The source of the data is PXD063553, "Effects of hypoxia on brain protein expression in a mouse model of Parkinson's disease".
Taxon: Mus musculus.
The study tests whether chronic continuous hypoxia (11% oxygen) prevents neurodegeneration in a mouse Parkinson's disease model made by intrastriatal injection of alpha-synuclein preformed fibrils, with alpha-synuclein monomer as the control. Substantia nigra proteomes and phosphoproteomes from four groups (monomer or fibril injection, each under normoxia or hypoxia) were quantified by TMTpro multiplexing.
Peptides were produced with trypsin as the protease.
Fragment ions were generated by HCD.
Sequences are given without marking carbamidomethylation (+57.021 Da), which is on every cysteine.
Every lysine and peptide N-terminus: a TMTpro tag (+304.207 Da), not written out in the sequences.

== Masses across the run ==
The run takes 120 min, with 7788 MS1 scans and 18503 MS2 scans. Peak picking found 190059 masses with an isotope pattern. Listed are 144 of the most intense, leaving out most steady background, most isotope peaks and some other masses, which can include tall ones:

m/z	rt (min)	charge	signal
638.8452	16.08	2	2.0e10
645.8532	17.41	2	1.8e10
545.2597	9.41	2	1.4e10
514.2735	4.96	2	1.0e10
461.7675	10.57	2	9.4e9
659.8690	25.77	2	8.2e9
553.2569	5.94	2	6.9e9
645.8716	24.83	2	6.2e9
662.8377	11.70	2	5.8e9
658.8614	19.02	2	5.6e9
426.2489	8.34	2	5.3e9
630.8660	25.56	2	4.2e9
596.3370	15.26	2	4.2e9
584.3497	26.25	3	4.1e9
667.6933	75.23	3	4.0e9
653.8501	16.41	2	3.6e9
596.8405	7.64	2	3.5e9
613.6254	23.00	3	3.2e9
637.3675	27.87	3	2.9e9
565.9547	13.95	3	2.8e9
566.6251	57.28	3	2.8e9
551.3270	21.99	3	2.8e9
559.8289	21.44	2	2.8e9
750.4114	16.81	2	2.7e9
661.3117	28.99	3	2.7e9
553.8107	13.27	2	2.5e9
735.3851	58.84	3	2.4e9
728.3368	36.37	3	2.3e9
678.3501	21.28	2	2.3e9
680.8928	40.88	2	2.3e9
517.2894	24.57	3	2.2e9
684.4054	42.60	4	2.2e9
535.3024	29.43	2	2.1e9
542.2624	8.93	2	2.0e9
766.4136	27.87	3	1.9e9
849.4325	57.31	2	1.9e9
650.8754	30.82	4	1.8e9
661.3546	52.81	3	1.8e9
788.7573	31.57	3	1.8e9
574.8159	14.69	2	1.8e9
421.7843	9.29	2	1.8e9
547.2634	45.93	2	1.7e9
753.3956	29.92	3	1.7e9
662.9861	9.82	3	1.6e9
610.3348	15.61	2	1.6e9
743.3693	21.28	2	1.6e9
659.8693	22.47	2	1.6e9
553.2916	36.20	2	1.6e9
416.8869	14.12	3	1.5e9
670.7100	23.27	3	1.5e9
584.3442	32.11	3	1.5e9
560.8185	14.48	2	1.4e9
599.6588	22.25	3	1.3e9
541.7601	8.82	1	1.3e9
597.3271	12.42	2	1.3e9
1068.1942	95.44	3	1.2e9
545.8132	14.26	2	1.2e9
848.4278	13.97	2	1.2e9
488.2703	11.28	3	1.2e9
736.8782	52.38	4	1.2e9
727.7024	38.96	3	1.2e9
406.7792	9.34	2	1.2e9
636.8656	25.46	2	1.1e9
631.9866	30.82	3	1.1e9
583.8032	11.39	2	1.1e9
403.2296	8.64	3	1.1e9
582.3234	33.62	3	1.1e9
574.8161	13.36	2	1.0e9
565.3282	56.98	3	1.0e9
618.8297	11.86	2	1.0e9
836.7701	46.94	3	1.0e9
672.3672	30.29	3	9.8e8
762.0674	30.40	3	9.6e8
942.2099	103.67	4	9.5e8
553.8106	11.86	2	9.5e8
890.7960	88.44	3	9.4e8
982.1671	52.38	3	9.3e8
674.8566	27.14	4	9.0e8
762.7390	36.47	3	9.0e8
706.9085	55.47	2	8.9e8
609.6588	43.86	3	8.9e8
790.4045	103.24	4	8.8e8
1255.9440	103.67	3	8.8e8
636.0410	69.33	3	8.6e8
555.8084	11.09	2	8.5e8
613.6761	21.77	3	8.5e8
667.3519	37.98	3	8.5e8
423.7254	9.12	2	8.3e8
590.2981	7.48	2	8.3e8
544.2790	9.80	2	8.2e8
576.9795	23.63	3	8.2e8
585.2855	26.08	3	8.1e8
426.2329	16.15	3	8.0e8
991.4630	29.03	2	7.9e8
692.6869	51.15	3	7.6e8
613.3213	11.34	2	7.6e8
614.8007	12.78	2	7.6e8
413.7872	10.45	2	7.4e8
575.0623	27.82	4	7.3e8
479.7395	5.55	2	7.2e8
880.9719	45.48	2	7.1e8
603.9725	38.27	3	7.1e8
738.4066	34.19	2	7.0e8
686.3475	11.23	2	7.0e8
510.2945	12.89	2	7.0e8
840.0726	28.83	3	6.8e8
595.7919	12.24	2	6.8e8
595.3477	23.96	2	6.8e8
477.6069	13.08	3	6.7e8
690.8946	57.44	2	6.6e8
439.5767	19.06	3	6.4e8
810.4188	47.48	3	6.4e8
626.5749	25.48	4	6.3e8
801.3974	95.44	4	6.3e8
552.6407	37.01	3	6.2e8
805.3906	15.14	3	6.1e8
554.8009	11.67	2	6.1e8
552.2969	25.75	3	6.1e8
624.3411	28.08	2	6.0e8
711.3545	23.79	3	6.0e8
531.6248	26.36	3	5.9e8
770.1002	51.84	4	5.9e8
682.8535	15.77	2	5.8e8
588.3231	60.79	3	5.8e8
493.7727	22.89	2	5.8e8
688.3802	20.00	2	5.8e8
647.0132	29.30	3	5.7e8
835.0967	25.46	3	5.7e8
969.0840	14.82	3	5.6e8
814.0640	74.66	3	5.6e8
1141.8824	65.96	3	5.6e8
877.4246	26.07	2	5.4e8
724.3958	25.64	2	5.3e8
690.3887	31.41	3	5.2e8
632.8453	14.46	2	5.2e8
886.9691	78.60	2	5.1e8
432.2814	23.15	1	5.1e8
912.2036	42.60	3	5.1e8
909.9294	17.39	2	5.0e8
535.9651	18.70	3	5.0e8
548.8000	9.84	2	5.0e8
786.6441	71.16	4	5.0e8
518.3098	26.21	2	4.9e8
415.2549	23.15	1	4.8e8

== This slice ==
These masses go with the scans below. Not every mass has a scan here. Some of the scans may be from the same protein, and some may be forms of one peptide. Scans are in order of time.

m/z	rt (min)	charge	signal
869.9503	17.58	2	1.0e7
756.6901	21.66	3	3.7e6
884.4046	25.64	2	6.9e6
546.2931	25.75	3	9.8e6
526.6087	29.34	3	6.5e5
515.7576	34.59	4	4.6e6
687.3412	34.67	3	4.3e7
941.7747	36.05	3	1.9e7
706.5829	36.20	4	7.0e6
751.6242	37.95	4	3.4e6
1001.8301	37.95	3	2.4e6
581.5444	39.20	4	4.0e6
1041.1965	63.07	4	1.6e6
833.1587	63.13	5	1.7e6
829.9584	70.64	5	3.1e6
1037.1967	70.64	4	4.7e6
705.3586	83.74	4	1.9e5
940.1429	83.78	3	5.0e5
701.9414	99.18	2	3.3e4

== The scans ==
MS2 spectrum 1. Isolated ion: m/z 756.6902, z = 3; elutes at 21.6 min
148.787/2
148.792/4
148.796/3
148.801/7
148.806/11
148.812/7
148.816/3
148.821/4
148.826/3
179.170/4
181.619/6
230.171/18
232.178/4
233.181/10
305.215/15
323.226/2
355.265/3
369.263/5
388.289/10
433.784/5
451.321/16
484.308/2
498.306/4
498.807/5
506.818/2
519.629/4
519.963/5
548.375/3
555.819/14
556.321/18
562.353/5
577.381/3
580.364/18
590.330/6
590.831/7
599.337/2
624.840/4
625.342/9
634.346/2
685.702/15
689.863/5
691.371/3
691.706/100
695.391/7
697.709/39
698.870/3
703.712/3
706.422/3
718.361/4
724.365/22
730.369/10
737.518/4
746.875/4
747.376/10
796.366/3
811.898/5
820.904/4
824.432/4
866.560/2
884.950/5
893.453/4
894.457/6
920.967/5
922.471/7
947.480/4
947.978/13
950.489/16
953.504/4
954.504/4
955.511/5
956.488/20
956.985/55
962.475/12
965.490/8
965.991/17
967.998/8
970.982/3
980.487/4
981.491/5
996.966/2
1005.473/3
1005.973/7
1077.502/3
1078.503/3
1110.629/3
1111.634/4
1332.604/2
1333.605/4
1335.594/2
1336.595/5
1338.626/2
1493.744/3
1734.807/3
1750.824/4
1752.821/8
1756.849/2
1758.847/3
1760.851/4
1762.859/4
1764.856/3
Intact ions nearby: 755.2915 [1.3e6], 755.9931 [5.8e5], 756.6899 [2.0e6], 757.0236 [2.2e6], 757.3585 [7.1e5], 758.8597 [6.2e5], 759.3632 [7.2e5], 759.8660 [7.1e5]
Likeliest peptide: KEEDS[Phospho]S[Phospho]EDEK 90%
Annotated peaks:
intact tag 305.215
b1^2 369.263
b2^2 433.784
y1 451.321
b3^2 498.306
b3^2 isotope 498.807
b4^2 555.819
b4^2 isotope 556.321
y2-H2O 562.353
y2 580.364
b5-H3PO4^2 590.330
b5-H3PO4^2 isotope 590.831
y3 695.391
b1 737.518
y4 824.432
b2 866.560
y5-H3PO4 893.453
b4 1110.629
b4 isotope 1111.634

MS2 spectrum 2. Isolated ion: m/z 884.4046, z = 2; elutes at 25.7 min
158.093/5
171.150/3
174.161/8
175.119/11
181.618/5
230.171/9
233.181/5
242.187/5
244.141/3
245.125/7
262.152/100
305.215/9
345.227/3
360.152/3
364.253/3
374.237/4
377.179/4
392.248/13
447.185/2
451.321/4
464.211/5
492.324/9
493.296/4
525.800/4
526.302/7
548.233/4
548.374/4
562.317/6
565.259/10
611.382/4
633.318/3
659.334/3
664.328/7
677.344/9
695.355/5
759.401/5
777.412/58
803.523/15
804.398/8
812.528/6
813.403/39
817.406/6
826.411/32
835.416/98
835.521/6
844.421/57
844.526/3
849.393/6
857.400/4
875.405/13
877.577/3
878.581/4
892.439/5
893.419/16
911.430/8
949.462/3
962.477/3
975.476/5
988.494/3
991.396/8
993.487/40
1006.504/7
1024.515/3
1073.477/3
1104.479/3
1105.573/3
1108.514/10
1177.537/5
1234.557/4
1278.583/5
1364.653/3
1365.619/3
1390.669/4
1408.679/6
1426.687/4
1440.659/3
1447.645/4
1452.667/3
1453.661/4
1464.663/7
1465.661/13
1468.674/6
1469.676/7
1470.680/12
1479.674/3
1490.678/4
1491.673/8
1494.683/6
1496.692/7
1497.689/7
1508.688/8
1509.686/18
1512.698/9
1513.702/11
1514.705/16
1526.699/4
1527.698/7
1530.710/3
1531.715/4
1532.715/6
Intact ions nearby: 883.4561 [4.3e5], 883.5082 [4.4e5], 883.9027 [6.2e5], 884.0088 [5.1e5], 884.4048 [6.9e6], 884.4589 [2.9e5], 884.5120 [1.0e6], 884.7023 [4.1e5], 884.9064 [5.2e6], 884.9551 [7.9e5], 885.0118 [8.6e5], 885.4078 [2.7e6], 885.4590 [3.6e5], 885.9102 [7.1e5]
Likeliest peptide: STS[Phospho]DTDLVTSDSR 98%
Annotated peaks:
y1-NH3 158.093
y1 175.119
y2-H2O 244.141
y2-NH3 245.125
y2 262.152
intact tag 305.215
y3-NH3 360.152
a1 364.253
y3 377.179
b1 392.248
y4-NH3 447.185
y4 464.211
b2 493.296
y5-NH3 548.233
b3-H3PO4 562.317
y5 565.259
y6 664.328
b4-H3PO4 677.344
y7-H2O 759.401
y7 777.412
precursor-H3PO4^2 835.416
precursor-H2O^2 875.405
y8 892.439
b6-H3PO4 893.419
y9-H2O 975.476
b6 991.396
y9 993.487
b7-H3PO4 1006.504
b7 1104.479
b8-H3PO4 1105.573
y10 1108.514
y11-H3PO4 1177.537
y12-H3PO4 1278.583
b11-H3PO4 1408.679

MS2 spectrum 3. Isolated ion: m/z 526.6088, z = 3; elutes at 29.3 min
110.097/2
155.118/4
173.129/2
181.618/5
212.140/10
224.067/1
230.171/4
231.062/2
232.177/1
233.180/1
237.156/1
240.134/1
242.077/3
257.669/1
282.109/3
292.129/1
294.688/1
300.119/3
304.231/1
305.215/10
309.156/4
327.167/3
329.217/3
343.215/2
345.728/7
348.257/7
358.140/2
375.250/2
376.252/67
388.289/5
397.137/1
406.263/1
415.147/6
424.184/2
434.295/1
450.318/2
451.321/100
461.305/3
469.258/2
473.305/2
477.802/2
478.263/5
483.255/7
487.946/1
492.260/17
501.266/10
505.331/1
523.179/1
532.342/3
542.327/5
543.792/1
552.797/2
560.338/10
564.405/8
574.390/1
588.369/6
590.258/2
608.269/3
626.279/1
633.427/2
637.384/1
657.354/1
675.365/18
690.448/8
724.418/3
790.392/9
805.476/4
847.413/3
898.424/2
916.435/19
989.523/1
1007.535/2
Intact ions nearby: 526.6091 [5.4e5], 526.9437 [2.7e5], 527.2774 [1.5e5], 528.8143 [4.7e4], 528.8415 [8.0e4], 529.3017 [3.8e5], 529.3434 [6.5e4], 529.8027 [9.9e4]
Likeliest peptide: APSDDGS[Phospho]LK 99%
Annotated peaks:
DD internal 231.062
PSD-H2O internal 282.109
PSD internal 300.119
intact tag 305.215
y4-H3PO4^2 345.728
a1 348.257
b1 376.252
PSDD internal 415.147
y1-NH3 434.295
y1 451.321
b2 473.305
a3 532.342
b3-H2O 542.327
y8-H3PO4^2 552.797
b3 560.338
y2 564.405
y3-H3PO4 633.427
b4-H2O 657.354
b4 675.365
y4-H3PO4 690.448
b5 790.392
y5-H3PO4 805.476
b6 847.413
b7-H3PO4 916.435
y7-H3PO4 1007.535

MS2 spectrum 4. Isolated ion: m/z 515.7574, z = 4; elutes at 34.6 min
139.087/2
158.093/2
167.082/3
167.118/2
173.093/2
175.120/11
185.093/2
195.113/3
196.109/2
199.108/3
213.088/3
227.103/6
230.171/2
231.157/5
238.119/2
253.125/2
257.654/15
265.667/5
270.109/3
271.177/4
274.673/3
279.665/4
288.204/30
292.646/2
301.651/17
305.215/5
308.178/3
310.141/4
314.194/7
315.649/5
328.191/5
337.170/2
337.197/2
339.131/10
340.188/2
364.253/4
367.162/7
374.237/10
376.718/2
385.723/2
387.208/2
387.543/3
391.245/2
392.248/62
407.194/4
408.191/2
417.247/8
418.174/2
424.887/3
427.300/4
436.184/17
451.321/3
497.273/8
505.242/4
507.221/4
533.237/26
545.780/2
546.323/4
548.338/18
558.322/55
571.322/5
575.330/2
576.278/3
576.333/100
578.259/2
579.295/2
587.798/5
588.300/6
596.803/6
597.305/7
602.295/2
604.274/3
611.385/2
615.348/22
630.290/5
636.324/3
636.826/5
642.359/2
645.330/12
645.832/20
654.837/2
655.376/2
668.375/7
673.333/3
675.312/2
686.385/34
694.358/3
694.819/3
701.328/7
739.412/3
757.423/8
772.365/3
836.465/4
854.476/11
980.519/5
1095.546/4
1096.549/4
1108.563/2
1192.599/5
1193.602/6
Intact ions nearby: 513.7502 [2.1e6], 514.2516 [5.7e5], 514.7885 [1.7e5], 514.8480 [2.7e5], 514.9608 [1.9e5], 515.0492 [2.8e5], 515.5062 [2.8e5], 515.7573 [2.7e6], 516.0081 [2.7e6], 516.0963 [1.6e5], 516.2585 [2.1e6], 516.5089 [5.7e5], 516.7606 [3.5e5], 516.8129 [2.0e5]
Likeliest peptide: SPSPPPDGS[Phospho]PAATPEIR 99%
Annotated peaks:
y1-NH3 158.093
PS-H2O internal 167.082
PP-CO internal 167.118
AT internal 173.093
y1 175.120
PS internal 185.093
PP internal 195.113
TP internal 199.108
PD internal 213.088
PE internal 227.103
y4^2 257.654
PDG internal 270.109
y2-NH3 271.177
y2 288.204
intact tag 305.215
y5^2 308.178
PPD internal 310.141
PEI internal 340.188
a1 364.253
PPDG internal 367.162
b1 392.248
PPPD internal 407.194
y3 417.247
y4-NH3 497.273
a3 548.338
b3-H2O 558.322
b3 576.333
y12-H3PO4^2 596.803
y12-H3PO4^2 isotope 597.305
y5 615.348
y13-H3PO4^2 645.330
b4-H2O 655.376
y6-H2O 668.375
y6 686.385
y7-H2O 739.412
y7 757.423
y8-H2O 836.465
y8 854.476
y10-H3PO4 980.519
y11-H3PO4 1095.546
y11-H3PO4 isotope 1096.549
b9-H3PO4 1108.563
y12-H3PO4 1192.599
y12-H3PO4 isotope 1193.602

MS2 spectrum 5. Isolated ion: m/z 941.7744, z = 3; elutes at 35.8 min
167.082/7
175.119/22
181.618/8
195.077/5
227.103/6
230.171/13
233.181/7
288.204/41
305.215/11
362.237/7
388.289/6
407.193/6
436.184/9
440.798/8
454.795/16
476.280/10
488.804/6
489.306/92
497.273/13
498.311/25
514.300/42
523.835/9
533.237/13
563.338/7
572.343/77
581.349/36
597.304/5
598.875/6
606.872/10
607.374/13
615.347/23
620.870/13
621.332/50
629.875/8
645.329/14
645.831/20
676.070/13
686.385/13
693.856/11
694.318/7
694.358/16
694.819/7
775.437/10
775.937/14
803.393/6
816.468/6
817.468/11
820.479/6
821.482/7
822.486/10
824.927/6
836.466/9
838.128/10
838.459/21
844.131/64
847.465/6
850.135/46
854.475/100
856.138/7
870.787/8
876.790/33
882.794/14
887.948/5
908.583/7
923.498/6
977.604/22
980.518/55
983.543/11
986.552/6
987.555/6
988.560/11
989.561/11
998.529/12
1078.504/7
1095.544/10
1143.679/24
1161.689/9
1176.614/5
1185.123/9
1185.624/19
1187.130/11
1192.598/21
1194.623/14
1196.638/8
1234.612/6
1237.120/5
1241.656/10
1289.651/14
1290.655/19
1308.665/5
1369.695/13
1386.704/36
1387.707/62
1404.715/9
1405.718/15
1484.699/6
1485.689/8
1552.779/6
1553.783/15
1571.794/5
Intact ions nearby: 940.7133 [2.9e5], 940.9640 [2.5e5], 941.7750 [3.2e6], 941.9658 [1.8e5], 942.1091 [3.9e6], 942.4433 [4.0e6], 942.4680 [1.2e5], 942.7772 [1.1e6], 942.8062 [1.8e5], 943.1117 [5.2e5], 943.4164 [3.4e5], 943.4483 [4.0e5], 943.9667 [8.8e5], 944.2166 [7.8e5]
Relative to scan 4, the neutral mass is about 763.30 Da heavier. Recurring here: scan 4's y1, y2, y5, y6 and y8.
Likeliest peptide: GNKS[Phospho]PS[Phospho]PPPDGS[Phospho]PAATPEIR 99%
Annotated peaks:
y1 175.119
PE internal 227.103
y2 288.204
intact tag 305.215
b1 362.237
PPPD internal 407.193
b3^2 454.795
b2 476.280
b4-H3PO4^2 489.306
y4-NH3 497.273
y4 514.300
y5 615.347
b6-H3PO4^2 621.332
y13-H3PO4^2 645.329
y13-H3PO4^2 isotope 645.831
y6 686.385
y14-H3PO4^2 693.856
y13^2 694.318
y14-H3PO4^2 isotope 694.358
y13^2 isotope 694.819
y8-H2O 836.466
y8 854.475
b3 908.583
y9-H3PO4 923.498
b4-H3PO4 977.604
y10-H3PO4 980.518
y10 1078.504
y11-H3PO4 1095.544
y12-H3PO4 1192.598
b6-H3PO4 1241.656
y13-H3PO4 1289.651
y13-H3PO4 isotope 1290.655
y14-H3PO4 1386.704

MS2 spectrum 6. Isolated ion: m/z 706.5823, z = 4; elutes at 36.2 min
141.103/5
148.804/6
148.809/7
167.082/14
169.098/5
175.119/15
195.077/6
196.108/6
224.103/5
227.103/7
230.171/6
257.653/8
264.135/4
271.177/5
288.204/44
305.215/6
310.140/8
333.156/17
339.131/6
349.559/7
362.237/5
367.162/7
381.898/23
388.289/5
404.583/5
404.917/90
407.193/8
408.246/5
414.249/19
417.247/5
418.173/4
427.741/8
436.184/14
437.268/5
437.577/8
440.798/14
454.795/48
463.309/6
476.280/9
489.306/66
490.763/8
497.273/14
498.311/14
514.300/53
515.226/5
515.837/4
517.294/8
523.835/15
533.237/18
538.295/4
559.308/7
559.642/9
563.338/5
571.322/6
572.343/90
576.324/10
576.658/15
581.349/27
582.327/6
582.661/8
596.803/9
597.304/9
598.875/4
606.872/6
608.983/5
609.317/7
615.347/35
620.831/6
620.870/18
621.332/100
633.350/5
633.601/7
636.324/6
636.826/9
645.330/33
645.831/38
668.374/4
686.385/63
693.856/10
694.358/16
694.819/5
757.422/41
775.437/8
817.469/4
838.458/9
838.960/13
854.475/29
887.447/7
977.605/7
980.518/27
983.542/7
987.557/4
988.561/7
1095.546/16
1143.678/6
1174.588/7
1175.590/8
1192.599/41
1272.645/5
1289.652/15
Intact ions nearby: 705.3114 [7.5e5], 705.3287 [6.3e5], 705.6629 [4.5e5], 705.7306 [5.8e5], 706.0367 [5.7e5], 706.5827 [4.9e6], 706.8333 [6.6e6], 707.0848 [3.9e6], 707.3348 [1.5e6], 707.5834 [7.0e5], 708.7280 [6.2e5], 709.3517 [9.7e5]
Same neutral mass as scan 5, at another charge and at about the same time. Recurring here: scan 5's b2, b3^2, y1, y2, y4, y5, y6 and y8.
Likeliest peptide: GNKS[Phospho]PS[Phospho]PPPDGS[Phospho]PAATPEIR 99%
Annotated peaks:
PA-CO internal 141.103
PA internal 169.098
y1 175.119
PE internal 227.103
y4^2 257.653
y2-NH3 271.177
y2 288.204
intact tag 305.215
PPD internal 310.140
b1 362.237
PPDG internal 367.162
PPPD internal 407.193
y3 417.247
y8^2 427.741
b3^2 454.795
b2 476.280
b4-H3PO4^2 489.306
y10-H3PO4^2 490.763
y4-NH3 497.273
y4 514.300
b4^2 538.295
y12-H3PO4^2 596.803
y12-H3PO4^2 isotope 597.304
y5 615.347
b6-H3PO4^2 621.332
y13-H3PO4^2 645.330
y13-H3PO4^2 isotope 645.831
y6-H2O 668.374
y6 686.385
y14-H3PO4^2 693.856
y14-H3PO4^2 isotope 694.358
y7 757.422
y8 854.475
b4-H3PO4 977.605
y10-H3PO4 980.518
y11-H3PO4 1095.546
y12-H3PO4 1192.599
y13-H3PO4 1289.652

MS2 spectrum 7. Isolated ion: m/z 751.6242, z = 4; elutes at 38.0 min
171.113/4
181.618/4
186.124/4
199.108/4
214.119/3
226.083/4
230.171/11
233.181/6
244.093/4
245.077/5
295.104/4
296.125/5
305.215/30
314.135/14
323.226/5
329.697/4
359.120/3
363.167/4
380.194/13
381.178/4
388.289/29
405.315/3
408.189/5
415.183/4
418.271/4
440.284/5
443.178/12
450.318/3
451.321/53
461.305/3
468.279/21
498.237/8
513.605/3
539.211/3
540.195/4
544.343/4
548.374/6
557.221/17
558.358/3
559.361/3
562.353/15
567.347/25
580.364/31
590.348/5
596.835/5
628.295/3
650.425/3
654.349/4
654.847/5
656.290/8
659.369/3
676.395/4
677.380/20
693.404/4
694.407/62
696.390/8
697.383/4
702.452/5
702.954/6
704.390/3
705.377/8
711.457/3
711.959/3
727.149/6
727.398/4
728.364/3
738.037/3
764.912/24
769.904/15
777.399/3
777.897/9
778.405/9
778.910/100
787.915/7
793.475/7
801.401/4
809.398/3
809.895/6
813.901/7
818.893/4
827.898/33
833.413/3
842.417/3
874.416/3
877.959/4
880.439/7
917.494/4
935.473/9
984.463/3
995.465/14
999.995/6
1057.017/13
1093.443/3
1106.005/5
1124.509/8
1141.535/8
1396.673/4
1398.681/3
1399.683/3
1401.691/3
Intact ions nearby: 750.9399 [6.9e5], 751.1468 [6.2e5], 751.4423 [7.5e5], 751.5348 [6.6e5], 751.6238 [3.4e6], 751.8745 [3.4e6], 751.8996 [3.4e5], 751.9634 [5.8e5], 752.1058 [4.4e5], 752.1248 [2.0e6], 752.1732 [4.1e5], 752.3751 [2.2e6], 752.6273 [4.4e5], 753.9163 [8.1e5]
Likeliest peptide: YVES[Phospho]DDEKPTDENVNEK 99%
Annotated peaks:
PT-CO internal 171.113
NV-CO internal 186.124
PT internal 199.108
NV internal 214.119
EN-H2O internal 226.083
EN internal 244.093
DE internal 245.077
PTD-H2O internal 296.125
intact tag 305.215
PTD internal 314.135
DEN internal 359.120
a1 440.284
PTDE internal 443.178
y1 451.321
b1 468.279
PTDEN internal 557.221
y2-H2O 562.353
b2 567.347
y2 580.364
PTDENV internal 656.290
y3-H2O 676.395
y3-NH3 677.380
y3 694.407
b3 696.390
b8-H3PO4^2 778.910
y4 793.475
b8-H2O^2 818.893
b8^2 827.898
b10-H3PO4^2 877.959
b5-H3PO4 880.439
b11-H3PO4^2 935.473
b11^2 984.463
b6-H3PO4 995.465
b12-H3PO4^2 999.995
b13-H3PO4^2 1057.017
b6 1093.443
b13^2 1106.005
b7-H3PO4 1124.509

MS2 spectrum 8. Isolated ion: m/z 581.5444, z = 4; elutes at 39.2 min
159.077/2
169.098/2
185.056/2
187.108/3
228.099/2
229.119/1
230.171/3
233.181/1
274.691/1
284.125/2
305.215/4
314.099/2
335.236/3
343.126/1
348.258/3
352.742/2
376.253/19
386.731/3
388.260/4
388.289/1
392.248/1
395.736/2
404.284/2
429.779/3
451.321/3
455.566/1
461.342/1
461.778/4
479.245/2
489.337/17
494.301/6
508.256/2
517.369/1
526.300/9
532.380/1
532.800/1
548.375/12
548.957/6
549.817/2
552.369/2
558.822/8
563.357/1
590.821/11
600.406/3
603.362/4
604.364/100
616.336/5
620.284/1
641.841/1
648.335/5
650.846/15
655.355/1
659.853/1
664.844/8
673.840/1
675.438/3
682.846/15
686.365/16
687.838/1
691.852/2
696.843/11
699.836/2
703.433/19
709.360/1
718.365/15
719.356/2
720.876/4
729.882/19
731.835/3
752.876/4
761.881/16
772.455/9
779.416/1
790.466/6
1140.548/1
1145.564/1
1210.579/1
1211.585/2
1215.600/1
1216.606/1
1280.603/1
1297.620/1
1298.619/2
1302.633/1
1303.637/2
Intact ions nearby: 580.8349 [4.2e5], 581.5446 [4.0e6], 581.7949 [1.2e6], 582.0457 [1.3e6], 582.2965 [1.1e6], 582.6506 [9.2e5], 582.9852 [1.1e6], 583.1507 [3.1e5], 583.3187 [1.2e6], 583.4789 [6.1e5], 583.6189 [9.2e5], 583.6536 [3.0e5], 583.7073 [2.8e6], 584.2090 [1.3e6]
Likeliest peptide: ALDVSAS[Phospho]DEEM[Oxidation]ARPK 99%
Annotated peaks:
SA internal 159.077
VS-H2O internal 169.098
VS internal 187.108
LD internal 229.119
y2^2 274.691
intact tag 305.215
a1 348.258
y3^2 352.742
b1 376.253
y4^2 388.260
y5-CH4SO^2 429.779
y1 451.321
a2 461.342
y5^2 461.778
b2 489.337
y6-CH4SO^2 494.301
y6^2 526.300
y2 548.375
y7-CH4SO^2 558.822
y7^2 590.821
b3 604.364
y8-CH4SO^2 616.336
y8^2 648.335
a4 675.438
y9-H3PO4^2 682.846
y9-CH4SO^2 699.836
b4 703.433
y10-H3PO4^2 718.365
y9^2 731.835
y11-H3PO4^2 761.881
b5-H2O 772.455
b5 790.466
b10-H3PO4 1303.637

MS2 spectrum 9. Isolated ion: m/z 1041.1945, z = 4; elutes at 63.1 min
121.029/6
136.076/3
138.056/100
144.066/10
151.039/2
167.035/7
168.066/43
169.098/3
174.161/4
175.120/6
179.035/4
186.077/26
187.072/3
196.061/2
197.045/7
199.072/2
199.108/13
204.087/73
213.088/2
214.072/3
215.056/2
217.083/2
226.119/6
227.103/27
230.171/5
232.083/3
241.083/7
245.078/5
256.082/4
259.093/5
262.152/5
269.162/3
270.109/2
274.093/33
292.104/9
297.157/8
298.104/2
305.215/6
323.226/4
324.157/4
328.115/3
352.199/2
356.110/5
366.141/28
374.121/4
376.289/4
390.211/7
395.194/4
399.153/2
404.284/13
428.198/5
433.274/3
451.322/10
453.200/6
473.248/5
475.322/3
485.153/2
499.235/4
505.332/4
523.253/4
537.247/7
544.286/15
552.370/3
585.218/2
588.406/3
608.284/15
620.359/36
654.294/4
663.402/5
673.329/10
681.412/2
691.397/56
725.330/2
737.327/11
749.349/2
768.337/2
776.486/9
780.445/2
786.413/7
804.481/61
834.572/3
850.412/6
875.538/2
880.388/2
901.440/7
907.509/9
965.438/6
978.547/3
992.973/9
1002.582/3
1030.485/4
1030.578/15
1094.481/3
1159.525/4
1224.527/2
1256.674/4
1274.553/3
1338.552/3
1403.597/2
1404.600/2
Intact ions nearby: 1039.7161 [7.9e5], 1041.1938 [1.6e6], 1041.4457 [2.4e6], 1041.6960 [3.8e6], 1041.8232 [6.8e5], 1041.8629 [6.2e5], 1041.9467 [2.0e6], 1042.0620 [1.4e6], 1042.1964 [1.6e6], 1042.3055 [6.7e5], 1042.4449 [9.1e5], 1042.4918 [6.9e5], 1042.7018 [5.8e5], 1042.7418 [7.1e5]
Likeliest peptide: VTDALPEPEPAGAMAAS[Phospho]EEGEEEEDEEDLEAM[Oxidation]QSR 99%
Annotated peaks:
y1 175.120
PAG internal 226.119
y2 262.152
PAGA internal 297.157
intact tag 305.215
PEP internal 324.157
EED-H2O internal 356.110
EED internal 374.121
a1 376.289
y3 390.211
PEPA internal 395.194
b1 404.284
PAGAM internal 428.198
PEPE internal 453.200
y4-CH4SO 473.248
PAGAMA internal 499.235
b2 505.332
PEPAGA internal 523.253
y4 537.247
y5-CH4SO 544.286
y5 608.284
b3 620.359
a4 663.402
y6-CH4SO 673.329
b4 691.397
y6 737.327
a5 776.486
y7-CH4SO 786.413
b5 804.481
y7 850.412
y8-CH4SO 901.440
y8 965.438
a7 1002.582
y9-CH4SO 1030.485
b7 1030.578
y9 1094.481
y10-CH4SO 1159.525
b9 1256.674
y11-CH4SO 1274.553
y11 1338.552
y12-CH4SO 1403.597
y12-CH4SO isotope 1404.600

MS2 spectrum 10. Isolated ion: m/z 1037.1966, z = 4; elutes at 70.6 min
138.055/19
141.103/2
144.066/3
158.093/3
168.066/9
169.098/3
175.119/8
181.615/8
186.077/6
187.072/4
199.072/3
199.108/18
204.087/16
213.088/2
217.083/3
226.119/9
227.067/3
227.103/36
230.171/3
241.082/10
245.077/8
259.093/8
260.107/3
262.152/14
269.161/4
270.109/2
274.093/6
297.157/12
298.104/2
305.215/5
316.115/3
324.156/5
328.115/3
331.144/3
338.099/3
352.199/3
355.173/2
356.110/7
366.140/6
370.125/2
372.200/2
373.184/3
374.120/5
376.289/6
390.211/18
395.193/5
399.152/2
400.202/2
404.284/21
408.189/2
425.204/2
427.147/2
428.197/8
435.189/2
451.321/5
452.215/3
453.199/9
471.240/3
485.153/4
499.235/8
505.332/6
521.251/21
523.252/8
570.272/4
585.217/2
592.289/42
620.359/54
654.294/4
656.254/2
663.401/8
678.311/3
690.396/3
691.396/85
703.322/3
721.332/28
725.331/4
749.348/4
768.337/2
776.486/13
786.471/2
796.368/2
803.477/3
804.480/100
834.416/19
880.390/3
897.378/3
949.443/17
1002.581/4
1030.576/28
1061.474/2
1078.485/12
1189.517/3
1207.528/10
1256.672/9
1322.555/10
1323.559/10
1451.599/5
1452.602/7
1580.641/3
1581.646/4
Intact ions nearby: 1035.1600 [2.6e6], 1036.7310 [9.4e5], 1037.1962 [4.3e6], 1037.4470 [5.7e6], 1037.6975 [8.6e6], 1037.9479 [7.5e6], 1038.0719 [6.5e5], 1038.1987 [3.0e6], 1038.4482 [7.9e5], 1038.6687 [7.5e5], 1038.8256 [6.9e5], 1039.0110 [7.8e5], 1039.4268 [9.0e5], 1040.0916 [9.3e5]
Compared with scan 9, the neutral mass is about 15.99 Da lighter. The peaks in common include scan 9's b3, b4, b5, b7, b9, y1, y2 and y3. Moved by the same mass: scan 9's y4 to 521.251, y5 to 592.289, y6 to 721.332, y7 to 834.416, y8 to 949.443.
Likeliest peptide: VTDALPEPEPAGAMAAS[Phospho]EEGEEEEDEEDLEAMQSR 99%
Annotated peaks:
PA-CO internal 141.103
y1-NH3 158.093
PA internal 169.098
y1 175.119
DA internal 187.072
TD-H2O internal 199.072
PE-CO internal 199.108
TD internal 217.083
PAG internal 226.119
ED-H2O internal 227.067
PE internal 227.103
EE-H2O internal 241.082
ED internal 245.077
EE internal 259.093
MQ internal 260.107
y2 262.152
PAGA internal 297.157
EEG-H2O internal 298.104
intact tag 305.215
EEG internal 316.115
PEP internal 324.156
AMQ internal 331.144
EED-H2O internal 356.110
y3-H2O 372.200
y3-NH3 373.184
EED internal 374.120
a1 376.289
y3 390.211
PEPA internal 395.193
b1 404.284
PAGAM internal 428.197
PEPAG internal 452.215
PEPE internal 453.199
PAGAMA internal 499.235
b2 505.332
y4 521.251
PEPAGA internal 523.252
y5 592.289
b3 620.359
a4 663.401
b4 691.396
y6-H2O 703.322
y6 721.332
a5 776.486
b5-H2O 786.471
b5 804.480
y7 834.416
y8 949.443
a7 1002.581
b7 1030.576
y9 1078.485
y10-H2O 1189.517
y10 1207.528
b9 1256.672
y11 1322.555
y11 isotope 1323.559
y12 1451.599
y12 isotope 1452.602
y13 1580.641
y13 isotope 1581.646

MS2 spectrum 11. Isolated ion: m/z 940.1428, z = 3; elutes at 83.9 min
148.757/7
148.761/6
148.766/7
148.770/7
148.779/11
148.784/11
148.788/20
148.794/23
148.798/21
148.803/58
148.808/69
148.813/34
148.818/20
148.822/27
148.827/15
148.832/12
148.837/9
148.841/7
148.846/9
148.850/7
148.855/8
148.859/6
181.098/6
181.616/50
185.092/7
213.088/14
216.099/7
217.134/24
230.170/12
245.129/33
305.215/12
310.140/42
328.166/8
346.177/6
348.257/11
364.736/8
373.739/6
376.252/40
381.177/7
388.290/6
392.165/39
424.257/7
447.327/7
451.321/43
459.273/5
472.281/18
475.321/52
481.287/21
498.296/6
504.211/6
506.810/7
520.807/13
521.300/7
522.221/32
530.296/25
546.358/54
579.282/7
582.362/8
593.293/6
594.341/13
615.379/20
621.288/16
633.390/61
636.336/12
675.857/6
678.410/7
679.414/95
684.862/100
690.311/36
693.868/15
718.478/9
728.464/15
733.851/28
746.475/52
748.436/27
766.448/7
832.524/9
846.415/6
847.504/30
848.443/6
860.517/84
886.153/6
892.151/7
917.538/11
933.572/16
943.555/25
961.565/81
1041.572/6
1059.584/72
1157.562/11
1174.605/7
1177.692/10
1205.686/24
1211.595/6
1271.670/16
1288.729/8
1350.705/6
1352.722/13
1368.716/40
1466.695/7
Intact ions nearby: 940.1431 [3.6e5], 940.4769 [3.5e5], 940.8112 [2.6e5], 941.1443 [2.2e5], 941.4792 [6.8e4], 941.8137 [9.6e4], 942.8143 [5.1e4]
Likeliest peptide: AVASLNTPFM[Oxidation]PPDPDVS[Phospho]PMK 99%
Annotated peaks:
PD-CO internal 185.092
PD internal 213.088
NT internal 216.099
PF-CO internal 217.134
PF internal 245.129
intact tag 305.215
PPD internal 310.140
TPF-H2O internal 328.166
TPF internal 346.177
a1 348.257
b1 376.252
PFM[Oxidation] internal 392.165
y5-H3PO4^2 424.257
a2 447.327
y1 451.321
b2 475.321
PPDPD internal 522.221
y7-H3PO4^2 530.296
b3 546.358
y7^2 579.282
y2 582.362
b4-H2O 615.379
PPDPDV internal 621.288
b4 633.390
y9-H3PO4^2 636.336
y3 679.414
y10-H3PO4^2 684.862
a5 718.478
b5-H2O 728.464
y10^2 733.851
b5 746.475
y4-H3PO4 748.436
a6 832.524
y4 846.415
y5-H3PO4 847.504
b6 860.517
a7 933.572
b7-H2O 943.555
b7 961.565
y7-H3PO4 1059.584
y7 1157.562
y8-H3PO4 1174.605
a9 1177.692
b9 1205.686
y9-H3PO4 1271.670
b10-CH4SO 1288.729
b10 1352.722
y10-H3PO4 1368.716
y10 1466.695

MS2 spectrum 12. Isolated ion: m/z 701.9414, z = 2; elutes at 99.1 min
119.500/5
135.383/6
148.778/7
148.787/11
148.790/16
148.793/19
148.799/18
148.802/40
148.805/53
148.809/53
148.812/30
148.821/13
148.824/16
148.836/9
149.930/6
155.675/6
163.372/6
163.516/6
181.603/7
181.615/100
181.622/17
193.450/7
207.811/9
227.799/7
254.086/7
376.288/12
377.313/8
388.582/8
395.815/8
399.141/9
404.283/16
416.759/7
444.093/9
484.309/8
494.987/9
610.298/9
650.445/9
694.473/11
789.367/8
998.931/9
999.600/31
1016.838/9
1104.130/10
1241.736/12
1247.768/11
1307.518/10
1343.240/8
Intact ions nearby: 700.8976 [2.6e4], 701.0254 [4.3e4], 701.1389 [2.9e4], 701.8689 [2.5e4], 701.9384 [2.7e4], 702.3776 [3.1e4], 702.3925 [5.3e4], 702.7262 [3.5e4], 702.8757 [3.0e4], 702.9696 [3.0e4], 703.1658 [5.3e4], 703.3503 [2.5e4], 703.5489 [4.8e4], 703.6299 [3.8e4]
Likeliest peptide: no confident match

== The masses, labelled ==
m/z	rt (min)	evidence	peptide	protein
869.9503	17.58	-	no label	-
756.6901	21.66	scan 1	KEEDS[Phospho]S[Phospho]EDEK	Atrx
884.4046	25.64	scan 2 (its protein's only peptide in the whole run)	STS[Phospho]DTDLVTSDSR	Hecw1 (rests on one peptide)
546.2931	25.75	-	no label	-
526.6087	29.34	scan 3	APSDDGS[Phospho]LK	Myo18a
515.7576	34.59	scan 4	SPSPPPDGS[Phospho]PAATPEIR	Bin1
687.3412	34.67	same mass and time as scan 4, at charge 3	SPSPPPDGS[Phospho]PAATPEIR	Bin1
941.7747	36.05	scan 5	GNKS[Phospho]PS[Phospho]PPPDGS[Phospho]PAATPEIR	Bin1
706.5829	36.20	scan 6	GNKS[Phospho]PS[Phospho]PPPDGS[Phospho]PAATPEIR	Bin1
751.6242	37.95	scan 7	YVES[Phospho]DDEKPTDENVNEK	Atrx
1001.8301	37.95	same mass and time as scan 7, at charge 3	YVES[Phospho]DDEKPTDENVNEK	Atrx
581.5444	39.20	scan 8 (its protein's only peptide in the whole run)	ALDVSAS[Phospho]DEEM[Oxidation]ARPK	Apeh (rests on one peptide)
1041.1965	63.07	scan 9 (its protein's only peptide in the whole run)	VTDALPEPEPAGAMAAS[Phospho]EEGEEEEDEEDLEAM[Oxidation]QSR	Chmp3 (rests on one peptide)
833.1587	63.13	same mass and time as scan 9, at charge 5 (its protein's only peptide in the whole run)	VTDALPEPEPAGAMAAS[Phospho]EEGEEEEDEEDLEAM[Oxidation]QSR	Chmp3 (rests on one peptide)
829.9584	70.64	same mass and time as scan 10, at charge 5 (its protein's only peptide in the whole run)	VTDALPEPEPAGAMAAS[Phospho]EEGEEEEDEEDLEAMQSR	Chmp3 (rests on one peptide)
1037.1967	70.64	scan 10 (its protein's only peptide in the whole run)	VTDALPEPEPAGAMAAS[Phospho]EEGEEEEDEEDLEAMQSR	Chmp3 (rests on one peptide)
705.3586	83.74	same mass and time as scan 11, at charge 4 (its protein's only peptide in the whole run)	AVASLNTPFM[Oxidation]PPDPDVS[Phospho]PMK	Ephx2 (rests on one peptide)
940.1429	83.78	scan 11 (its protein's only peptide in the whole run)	AVASLNTPFM[Oxidation]PPDPDVS[Phospho]PMK	Ephx2 (rests on one peptide)
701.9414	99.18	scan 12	no label	-

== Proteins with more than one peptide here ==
- Scans 1 and 7: 2 peptides of Transcriptional regulator ATRX (Atrx, Q61687). These scans cover residues 89-105 and 824-833 of its 2476 residues.
- Scans 4, 5 and 6: 2 peptides of Myc box-dependent-interacting protein 1 (Bin1, O08539). These scans cover residues 293-312 of its 588 residues.